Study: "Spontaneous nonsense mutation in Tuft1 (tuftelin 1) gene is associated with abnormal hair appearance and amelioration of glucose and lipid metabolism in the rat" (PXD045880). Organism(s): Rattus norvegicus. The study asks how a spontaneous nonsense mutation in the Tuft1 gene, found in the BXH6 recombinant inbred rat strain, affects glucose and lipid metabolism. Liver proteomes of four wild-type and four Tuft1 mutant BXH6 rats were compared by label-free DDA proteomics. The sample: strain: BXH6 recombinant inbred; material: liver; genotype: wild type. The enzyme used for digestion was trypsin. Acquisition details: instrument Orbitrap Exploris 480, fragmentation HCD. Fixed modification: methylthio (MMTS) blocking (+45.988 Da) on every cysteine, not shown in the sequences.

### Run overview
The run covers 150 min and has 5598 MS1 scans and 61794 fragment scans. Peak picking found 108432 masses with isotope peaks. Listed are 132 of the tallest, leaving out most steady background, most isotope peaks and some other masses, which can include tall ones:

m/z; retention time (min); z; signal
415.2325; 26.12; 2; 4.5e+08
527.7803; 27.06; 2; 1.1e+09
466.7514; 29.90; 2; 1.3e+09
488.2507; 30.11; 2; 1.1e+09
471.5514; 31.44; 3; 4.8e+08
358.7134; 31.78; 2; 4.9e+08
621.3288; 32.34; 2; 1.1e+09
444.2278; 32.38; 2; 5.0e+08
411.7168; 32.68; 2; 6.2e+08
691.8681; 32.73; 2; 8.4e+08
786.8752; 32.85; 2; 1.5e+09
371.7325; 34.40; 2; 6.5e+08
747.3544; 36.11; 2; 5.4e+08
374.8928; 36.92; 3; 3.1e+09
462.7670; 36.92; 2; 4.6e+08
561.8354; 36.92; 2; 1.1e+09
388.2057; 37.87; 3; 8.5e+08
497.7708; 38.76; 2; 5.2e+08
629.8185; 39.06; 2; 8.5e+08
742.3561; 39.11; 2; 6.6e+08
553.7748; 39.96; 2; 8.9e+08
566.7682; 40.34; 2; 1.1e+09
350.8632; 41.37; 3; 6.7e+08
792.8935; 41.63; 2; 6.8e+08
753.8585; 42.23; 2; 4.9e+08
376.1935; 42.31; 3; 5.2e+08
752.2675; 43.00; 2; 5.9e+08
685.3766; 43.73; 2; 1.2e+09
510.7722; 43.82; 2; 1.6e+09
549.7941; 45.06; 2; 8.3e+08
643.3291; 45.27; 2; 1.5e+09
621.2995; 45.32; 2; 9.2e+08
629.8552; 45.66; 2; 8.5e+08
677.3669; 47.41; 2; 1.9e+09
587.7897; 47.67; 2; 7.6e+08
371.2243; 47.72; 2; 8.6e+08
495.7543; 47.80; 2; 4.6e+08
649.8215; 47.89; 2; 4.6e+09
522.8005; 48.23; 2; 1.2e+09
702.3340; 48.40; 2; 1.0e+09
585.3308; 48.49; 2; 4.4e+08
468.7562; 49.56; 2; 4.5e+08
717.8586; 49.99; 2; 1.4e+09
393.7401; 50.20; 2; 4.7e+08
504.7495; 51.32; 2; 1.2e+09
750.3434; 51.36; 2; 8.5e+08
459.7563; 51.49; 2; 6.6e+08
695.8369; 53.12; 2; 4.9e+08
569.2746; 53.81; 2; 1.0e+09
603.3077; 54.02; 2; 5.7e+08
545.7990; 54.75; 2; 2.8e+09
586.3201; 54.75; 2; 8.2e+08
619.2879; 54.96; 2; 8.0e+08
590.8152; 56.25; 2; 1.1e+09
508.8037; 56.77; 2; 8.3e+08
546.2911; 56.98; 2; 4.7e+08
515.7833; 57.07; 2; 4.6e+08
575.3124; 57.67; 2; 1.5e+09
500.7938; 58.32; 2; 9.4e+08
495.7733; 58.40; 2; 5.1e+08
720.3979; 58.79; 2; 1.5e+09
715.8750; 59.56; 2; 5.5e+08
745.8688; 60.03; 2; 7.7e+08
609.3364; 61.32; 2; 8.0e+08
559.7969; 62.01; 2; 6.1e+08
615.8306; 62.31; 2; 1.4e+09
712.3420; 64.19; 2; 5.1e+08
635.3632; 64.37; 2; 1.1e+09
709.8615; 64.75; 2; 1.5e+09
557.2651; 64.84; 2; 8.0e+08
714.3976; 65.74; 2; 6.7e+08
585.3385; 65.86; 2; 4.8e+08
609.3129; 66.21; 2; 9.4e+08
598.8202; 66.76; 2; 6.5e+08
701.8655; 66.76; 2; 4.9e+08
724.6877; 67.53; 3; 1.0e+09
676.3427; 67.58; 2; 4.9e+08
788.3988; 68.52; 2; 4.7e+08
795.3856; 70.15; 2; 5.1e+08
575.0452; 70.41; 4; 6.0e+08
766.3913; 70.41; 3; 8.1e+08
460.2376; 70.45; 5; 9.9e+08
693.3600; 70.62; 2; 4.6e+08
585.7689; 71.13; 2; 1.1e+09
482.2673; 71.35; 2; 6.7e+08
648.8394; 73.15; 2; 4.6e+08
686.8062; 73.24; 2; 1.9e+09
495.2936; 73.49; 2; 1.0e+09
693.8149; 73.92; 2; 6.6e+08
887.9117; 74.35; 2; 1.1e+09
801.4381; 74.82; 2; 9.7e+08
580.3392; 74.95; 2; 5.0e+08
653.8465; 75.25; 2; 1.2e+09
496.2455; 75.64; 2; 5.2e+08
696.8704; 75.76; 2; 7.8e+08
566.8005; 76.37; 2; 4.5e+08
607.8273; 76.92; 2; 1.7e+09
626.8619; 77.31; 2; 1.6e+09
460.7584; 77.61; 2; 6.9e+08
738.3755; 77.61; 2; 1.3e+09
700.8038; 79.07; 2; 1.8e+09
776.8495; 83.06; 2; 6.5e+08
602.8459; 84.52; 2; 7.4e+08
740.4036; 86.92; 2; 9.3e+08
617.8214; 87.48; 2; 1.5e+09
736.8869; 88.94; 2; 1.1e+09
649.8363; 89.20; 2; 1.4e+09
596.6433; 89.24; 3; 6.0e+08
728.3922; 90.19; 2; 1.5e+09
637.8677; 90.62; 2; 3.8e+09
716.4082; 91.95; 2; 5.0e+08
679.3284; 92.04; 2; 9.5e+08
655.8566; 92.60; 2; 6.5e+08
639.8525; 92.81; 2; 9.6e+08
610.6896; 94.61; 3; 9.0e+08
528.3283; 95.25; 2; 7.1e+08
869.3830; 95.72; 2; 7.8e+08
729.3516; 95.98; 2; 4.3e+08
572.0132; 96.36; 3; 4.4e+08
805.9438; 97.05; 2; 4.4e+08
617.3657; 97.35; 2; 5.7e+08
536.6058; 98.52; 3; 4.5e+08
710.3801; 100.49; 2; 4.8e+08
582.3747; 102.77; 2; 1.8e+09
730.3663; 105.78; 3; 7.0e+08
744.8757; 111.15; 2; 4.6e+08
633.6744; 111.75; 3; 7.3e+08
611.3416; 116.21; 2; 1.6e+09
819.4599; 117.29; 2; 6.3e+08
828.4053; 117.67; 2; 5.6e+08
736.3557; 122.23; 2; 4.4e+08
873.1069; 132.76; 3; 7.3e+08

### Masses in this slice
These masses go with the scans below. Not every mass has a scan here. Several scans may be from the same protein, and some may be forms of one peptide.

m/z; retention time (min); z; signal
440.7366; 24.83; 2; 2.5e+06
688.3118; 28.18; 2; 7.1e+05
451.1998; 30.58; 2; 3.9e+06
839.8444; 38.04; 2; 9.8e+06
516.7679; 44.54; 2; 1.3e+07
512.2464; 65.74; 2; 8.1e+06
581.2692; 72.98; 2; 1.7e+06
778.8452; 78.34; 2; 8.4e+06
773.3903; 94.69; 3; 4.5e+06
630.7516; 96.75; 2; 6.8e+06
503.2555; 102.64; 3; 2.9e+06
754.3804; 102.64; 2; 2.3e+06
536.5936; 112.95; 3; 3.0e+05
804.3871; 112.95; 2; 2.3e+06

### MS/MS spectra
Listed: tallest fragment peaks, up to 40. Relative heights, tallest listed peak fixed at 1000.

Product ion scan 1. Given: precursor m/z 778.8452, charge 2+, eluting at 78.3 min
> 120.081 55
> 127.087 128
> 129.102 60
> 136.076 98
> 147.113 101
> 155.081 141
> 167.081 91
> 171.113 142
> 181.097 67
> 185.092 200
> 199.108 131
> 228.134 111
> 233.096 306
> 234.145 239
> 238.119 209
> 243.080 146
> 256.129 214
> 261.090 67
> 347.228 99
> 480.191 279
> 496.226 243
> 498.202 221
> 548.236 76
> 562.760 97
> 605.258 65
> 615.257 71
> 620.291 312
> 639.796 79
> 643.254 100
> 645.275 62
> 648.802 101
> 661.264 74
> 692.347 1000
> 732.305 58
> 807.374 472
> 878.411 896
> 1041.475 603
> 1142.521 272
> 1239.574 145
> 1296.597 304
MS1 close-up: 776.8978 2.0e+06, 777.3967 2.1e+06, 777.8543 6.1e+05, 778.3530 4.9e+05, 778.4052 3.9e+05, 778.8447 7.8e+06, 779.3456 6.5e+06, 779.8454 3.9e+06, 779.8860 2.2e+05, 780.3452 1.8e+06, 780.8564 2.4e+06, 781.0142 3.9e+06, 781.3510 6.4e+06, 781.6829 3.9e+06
Assigned peaks: y1 at 147.113 | y2 at 234.145 | y3 at 347.228 | y4 at 496.226 | y6 at 692.347 | y7 at 807.374 | y8 at 878.411 | y9 at 1041.475 | y10 at 1142.521 | y11 at 1239.574 | y11++ at 620.291 | y12 at 1296.597 | y12++ at 648.802 | b2 at 261.090 | y1-H2O at 129.102 | y10-H2O++ at 562.760 | y12-H2O++ at 639.796 | b2-H2O at 243.080 | b5-H2O at 498.202 | b6-H2O at 661.264 | b7-H2O at 732.305 | a2 at 233.096 | internal GP-CO at 127.087 | internal GP at 155.081 | internal PT-CO at 171.113 | internal PT-H2O at 181.097 | internal PT at 199.108 | internal GPT-H2O at 238.119 | internal GPT at 256.129 | internal PTYAD at 548.236 | imm. Y at 136.076
Call: EMGPTYADPVCLSK (confident, 99%)
From: Ceruloplasmin (Cp, P13635)

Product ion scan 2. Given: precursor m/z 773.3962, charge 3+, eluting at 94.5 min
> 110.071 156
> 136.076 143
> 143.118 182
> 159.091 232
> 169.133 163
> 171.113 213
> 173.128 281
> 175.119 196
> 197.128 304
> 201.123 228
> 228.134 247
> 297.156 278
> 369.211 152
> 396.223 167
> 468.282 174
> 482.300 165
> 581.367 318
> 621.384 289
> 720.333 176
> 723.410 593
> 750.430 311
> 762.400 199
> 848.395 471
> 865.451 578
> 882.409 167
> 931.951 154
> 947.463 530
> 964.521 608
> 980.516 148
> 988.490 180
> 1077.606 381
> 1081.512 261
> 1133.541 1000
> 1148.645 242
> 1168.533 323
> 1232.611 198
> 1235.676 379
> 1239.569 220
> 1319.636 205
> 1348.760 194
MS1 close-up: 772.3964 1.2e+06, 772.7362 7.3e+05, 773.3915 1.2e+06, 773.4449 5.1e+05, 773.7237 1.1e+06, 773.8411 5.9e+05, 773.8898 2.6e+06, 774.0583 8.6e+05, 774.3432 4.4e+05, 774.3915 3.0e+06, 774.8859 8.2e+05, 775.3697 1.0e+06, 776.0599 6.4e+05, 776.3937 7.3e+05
Assigned peaks: y7 at 762.400 | y10 at 1081.512 | y11 at 1168.533 | y12 at 1239.569 | b2 at 201.123 | b10 at 980.516 | a2 at 173.128
Call: TVGIVGNQPNVASGCLDINSSVK (probable, 90%)
From: Propionyl-CoA carboxylase beta chain, mitochondrial (Pccb, P07633)
Likely co-fragmented peptide: AGVSVWVQAVEMDR, charge 2, m/z 773.89; its peaks: y1 at 175.119 | b3 at 228.134 | y6 at 720.333 | y7 at 848.395 | y8 at 947.463 | y9 at 1133.541 | y10 at 1232.611 | y11 at 1319.636

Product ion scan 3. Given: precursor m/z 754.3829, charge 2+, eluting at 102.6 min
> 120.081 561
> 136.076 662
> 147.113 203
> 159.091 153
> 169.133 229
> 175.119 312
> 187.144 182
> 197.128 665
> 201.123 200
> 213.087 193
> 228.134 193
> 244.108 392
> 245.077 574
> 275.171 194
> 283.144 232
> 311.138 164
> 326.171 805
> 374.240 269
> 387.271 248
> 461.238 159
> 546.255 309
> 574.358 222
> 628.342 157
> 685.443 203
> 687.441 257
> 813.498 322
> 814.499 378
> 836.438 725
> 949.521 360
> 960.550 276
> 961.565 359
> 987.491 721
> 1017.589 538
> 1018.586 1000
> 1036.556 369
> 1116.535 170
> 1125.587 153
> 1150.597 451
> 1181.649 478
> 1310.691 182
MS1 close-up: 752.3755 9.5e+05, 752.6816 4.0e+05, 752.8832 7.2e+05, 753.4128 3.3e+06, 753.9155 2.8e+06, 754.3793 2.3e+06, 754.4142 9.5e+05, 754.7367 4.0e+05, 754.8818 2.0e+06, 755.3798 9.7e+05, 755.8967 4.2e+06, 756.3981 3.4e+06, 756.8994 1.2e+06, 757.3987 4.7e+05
Assigned peaks: y1 at 147.113 | y2 at 275.171 | y3 at 374.240 | y5 at 574.358 | y6 at 687.441 | y7 at 836.438 | y8 at 949.521 | y9 at 1036.556 | y10 at 1150.597 | b2 at 245.077
Call: EDINSLCLTVVQK (confident, 99%)
From: Hydroxymethylglutaryl-CoA synthase, cytoplasmic (Hmgcs1, P17425)

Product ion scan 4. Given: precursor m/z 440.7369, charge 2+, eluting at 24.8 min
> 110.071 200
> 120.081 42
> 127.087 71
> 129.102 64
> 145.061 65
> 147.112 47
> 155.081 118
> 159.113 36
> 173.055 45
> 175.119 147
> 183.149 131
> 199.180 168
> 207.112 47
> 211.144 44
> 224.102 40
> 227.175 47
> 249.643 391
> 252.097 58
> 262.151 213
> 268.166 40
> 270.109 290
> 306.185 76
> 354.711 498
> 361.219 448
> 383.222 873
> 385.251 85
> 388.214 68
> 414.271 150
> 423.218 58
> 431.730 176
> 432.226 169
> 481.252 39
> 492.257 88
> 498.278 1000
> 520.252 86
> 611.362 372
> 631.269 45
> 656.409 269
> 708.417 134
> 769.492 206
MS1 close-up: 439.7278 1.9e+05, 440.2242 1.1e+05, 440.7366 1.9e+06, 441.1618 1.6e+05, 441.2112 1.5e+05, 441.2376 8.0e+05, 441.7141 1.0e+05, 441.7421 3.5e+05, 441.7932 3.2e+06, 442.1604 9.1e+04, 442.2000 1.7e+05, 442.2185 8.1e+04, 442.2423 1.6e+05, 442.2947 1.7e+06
Assigned peaks: nothing assigned
Call: unidentified

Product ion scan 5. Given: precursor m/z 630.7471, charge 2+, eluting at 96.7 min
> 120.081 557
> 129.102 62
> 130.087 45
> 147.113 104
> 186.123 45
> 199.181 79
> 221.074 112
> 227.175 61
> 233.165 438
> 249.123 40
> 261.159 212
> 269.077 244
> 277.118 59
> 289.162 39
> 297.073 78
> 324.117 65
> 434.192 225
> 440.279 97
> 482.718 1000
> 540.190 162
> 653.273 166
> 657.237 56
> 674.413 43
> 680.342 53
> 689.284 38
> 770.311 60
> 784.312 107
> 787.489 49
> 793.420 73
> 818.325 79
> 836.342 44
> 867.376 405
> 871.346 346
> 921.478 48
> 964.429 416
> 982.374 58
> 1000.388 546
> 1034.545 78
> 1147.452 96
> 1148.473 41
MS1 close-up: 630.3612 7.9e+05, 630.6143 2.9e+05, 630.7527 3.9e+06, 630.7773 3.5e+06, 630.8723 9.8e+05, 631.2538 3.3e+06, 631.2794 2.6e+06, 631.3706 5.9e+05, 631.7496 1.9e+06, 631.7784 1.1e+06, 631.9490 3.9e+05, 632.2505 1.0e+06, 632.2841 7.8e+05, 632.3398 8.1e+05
Assigned peaks: y1 at 147.113 | y5 at 657.237 | y7 at 867.376 | y7++ at 434.192 | y8 at 964.429 | y8++ at 482.718 | b2 at 297.073 | y1-H2O at 129.102 | y1-NH3 at 130.087 | a2 at 269.077 | internal PPLCTM at 689.284 | imm. F at 120.081
Call: FCPPLCTMEK (probable, 90%)
From: Isobutyryl-CoA dehydrogenase, mitochondrial (Acad8, A0A8I5ZQL5)
Likely co-fragmented peptide: LFESMLSECR, charge 2, m/z 630.78; its peaks: b2 at 261.159 | y2 at 324.117 | y4 at 540.190 | y5 at 653.273 | y6 at 784.312 | y7 at 871.346 | y8 at 1000.388 | y9 at 1147.452

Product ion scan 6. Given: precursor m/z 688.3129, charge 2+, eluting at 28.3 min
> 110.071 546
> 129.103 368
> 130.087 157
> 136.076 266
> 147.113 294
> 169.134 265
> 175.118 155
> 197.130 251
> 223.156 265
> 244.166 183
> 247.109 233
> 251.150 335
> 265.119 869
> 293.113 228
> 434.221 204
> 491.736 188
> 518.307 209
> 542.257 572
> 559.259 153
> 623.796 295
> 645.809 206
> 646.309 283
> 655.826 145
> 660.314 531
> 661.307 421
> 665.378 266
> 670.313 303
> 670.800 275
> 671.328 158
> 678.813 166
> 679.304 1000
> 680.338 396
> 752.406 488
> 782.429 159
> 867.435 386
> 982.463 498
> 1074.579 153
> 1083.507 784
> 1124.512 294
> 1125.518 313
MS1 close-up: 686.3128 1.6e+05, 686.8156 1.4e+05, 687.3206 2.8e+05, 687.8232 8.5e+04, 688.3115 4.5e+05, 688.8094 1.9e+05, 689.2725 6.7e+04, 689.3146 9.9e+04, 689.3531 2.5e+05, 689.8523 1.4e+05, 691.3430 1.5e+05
Assigned peaks: y1 at 147.113 | y4 at 518.307 | y5 at 665.378 | y6 at 752.406 | y7 at 867.435 | y7++ at 434.221 | y8 at 982.463 | y8++ at 491.736 | y9 at 1083.507 | y9++ at 542.257 | y10++ at 623.796 | b2 at 293.113 | y1-H2O at 129.103 | y1-NH3 at 130.087 | a2 at 265.119 | prec-H2O++ at 679.304 | imm. Y at 136.076
Call: EYTDDSFTNRK (confident, 99%)
From: Ceruloplasmin (Cp, P13635)

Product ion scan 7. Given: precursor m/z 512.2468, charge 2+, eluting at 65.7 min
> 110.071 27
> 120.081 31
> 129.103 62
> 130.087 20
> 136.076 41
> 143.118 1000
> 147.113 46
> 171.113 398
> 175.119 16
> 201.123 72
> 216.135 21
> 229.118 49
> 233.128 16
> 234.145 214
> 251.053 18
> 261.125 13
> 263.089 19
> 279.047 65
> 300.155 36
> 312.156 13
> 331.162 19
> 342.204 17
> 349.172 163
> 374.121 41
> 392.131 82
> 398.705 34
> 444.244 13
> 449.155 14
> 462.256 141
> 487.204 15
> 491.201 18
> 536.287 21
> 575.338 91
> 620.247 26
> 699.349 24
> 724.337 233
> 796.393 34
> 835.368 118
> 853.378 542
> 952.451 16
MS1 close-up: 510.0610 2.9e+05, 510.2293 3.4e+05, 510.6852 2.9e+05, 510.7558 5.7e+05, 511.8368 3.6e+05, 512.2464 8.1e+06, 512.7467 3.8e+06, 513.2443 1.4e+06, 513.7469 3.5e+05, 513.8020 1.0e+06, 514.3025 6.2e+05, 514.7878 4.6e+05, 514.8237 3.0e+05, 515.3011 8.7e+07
Assigned peaks: y1 at 147.113 | y2 at 234.145 | y3 at 349.172 | y4 at 462.256 | y5 at 575.338 | y6 at 724.337 | y7 at 853.378 | y8 at 952.451 | b2 at 171.113 | b3 at 300.155 | b4 at 449.155 | y1-H2O at 129.103 | y1-NH3 at 130.087 | y2-H2O at 216.135 | y3-H2O at 331.162 | y4-H2O at 444.244 | y7-H2O at 835.368 | a2 at 143.118 | internal VE-CO at 201.123 | internal VE at 229.118 | internal EC-CO at 251.053 | internal CL at 263.089 | internal EC at 279.047 | internal LLD at 342.204 | internal ECL-H2O at 374.121 | internal ECL at 392.131 | internal VECL at 491.201
Call: AVECLLDSK (confident, 99%)
From: Translocation protein SEC62 (Sec62, Q7TP42)

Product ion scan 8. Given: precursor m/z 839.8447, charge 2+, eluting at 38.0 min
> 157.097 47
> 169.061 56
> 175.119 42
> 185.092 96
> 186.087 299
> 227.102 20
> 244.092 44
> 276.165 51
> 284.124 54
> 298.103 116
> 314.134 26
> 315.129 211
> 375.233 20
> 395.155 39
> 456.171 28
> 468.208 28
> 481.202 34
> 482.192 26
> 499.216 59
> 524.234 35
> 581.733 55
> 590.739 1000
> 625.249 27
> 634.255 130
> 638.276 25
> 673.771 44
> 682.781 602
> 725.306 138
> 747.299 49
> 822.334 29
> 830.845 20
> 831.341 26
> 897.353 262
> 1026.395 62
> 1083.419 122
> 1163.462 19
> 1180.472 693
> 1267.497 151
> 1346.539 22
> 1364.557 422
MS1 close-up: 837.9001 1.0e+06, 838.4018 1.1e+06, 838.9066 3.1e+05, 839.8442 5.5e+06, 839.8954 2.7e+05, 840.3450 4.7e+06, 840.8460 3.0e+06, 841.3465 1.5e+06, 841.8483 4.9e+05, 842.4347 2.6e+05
Assigned peaks: y1 at 175.119 | y2 at 276.165 | y3 at 375.233 | y4 at 524.234 | y5 at 638.276 | y6 at 725.306 | y8 at 897.353 | y9 at 1026.395 | y10 at 1083.419 | y11 at 1180.472 | y11++ at 590.739 | y12 at 1267.497 | y12++ at 634.255 | y13 at 1364.557 | y13++ at 682.781 | y14++ at 747.299 | b2 at 186.087 | b3 at 315.129 | b5 at 499.216 | y11-H2O++ at 581.733 | y12-H2O++ at 625.249 | y13-H2O at 1346.539 | y13-H2O++ at 673.771 | b2-NH3 at 169.061 | b3-NH3 at 298.103 | b4-NH3 at 395.155 | b5-H2O at 481.202 | b5-NH3 at 482.192 | b9-NH3 at 822.334 | prec-H2O++ at 830.845 | internal PS-CO at 157.097 | internal PS at 185.092 | internal EP at 227.102 | internal NE at 244.092 | internal PGE at 284.124 | internal EPS at 314.134 | internal PGEGD at 456.171 | internal PSPGE at 468.208 | prec-H2O++ 13C at 831.341
Call: ANEPSPGEGDSNCVTR (confident, 99%)
From: Ceruloplasmin (Cp, P13635)

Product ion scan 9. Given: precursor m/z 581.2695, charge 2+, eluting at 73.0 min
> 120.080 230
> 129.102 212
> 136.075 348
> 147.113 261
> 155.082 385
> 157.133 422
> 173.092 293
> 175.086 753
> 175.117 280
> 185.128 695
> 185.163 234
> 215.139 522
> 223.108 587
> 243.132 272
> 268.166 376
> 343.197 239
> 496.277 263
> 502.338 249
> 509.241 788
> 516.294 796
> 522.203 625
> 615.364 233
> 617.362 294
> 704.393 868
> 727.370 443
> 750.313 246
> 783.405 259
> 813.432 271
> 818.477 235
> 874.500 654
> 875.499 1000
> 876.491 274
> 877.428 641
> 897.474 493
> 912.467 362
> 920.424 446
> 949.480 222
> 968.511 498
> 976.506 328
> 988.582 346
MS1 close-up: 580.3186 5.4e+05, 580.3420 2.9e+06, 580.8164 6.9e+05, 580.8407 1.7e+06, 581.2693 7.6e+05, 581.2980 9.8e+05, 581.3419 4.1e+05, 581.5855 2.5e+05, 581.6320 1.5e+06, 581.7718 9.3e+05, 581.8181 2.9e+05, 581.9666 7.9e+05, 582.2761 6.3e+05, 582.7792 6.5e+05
Assigned peaks: y1 at 147.113 | y4 at 522.203 | y6 at 750.313 | y8 at 920.424 | y9++ at 509.241 | y1-H2O at 129.102
Call: GSPGLLDPCEK (probable, 90%)
From: Zinc finger RNA-binding protein (Zfr, A0A8L2RAI7)
Likely co-fragmented peptide: ATLGISDTLIR, charge 2, m/z 580.34; its peaks: b2 at 173.092 | y1 at 175.117 | b4 at 343.197 | y4 at 502.338 | y5 at 617.362 | y6 at 704.393 | y8 at 874.500

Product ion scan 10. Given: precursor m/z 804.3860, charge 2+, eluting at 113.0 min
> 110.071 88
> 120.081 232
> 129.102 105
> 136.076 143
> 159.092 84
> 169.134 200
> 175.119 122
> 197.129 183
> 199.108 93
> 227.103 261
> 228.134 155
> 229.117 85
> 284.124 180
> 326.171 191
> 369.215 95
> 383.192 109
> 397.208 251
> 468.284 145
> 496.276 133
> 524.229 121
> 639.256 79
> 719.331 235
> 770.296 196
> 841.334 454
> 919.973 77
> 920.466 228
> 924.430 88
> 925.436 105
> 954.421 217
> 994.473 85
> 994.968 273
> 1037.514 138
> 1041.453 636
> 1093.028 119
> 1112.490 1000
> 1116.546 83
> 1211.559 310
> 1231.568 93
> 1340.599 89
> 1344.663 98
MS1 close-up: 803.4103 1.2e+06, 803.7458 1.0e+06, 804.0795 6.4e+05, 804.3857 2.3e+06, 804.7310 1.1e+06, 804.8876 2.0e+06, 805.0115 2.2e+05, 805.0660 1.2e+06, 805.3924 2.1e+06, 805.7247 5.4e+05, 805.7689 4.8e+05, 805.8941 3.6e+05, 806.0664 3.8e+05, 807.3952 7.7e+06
Assigned peaks: y1 at 175.119 | y4 at 524.229 | y5 at 639.256 | y6 at 770.296 | y7 at 841.334 | y8 at 954.421 | y9 at 1041.453 | y10 at 1112.490 | y11 at 1211.559 | y12 at 1340.599 | y13++ at 719.331 | b4 at 397.208 | b5 at 496.276 | a4 at 369.215 | a5 at 468.284 | internal PE-CO at 199.108 | internal PE at 227.103 | internal EV at 229.117 | internal GPE at 284.124 | internal PEV at 326.171 | internal GPEV at 383.192
Call: LGPEVASLAMDSLCR (confident, 99%)
From: Amine oxidase (Ppox, D3ZVN7)

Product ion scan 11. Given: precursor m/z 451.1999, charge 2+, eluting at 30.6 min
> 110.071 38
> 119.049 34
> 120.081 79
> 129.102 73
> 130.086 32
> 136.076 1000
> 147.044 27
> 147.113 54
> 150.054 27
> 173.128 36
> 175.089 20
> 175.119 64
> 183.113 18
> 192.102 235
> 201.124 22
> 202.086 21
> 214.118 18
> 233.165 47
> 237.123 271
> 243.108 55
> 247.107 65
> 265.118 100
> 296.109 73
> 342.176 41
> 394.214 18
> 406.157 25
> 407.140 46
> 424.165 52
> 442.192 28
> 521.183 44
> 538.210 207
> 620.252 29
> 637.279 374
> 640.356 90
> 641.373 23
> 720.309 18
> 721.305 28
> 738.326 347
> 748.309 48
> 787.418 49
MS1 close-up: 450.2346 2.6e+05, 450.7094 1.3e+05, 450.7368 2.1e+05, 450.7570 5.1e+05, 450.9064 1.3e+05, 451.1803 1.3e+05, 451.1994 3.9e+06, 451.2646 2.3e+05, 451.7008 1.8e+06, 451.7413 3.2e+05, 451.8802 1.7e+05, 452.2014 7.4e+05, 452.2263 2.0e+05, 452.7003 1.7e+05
Assigned peaks: y1 at 147.113 | y2 at 296.109 | y3 at 424.165 | y4 at 538.210 | y5 at 637.279 | y6 at 738.326 | b2 at 265.118 | y1-H2O at 129.102 | y1-NH3 at 130.086 | y3-H2O at 406.157 | y3-NH3 at 407.140 | y4-NH3 at 521.183 | y5-NH3 at 620.252 | y6-H2O at 720.309 | y6-NH3 at 721.305 | b2-H2O at 247.107 | a2 at 237.123 | prec-H2O++ at 442.192 | internal TV-CO at 173.128 | internal TV-H2O at 183.113 | internal TV at 201.124 | internal VN at 214.118 | internal NQ at 243.108 | internal VNQ at 342.176 | imm. Y at 136.076
Call: YTVNQCK (confident, 99%)
From: Ceruloplasmin (Cp, P13635)

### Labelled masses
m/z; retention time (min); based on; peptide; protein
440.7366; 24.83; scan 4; unknown; -
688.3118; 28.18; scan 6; EYTDDSFTNRK; Cp
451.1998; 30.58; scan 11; YTVNQCK; Cp
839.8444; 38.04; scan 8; ANEPSPGEGDSNCVTR; Cp
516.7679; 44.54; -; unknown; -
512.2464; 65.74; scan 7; AVECLLDSK; Sec62
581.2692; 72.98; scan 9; GSPGLLDPCEK; Zfr
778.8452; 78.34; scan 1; EMGPTYADPVCLSK; Cp
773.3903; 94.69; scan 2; TVGIVGNQPNVASGCLDINSSVK; Pccb
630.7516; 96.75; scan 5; FCPPLCTMEK; Acad8
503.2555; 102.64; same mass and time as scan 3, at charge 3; EDINSLCLTVVQK; Hmgcs1
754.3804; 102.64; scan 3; EDINSLCLTVVQK; Hmgcs1
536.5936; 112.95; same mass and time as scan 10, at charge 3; LGPEVASLAMDSLCR; Ppox
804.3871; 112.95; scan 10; LGPEVASLAMDSLCR; Ppox

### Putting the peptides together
- Scans 1, 6, 8 and 11: 4 peptides of Ceruloplasmin (Cp, P13635). These scans cover residues 161-176, 426-436, 518-531 and 707-713 of its 1059 residues.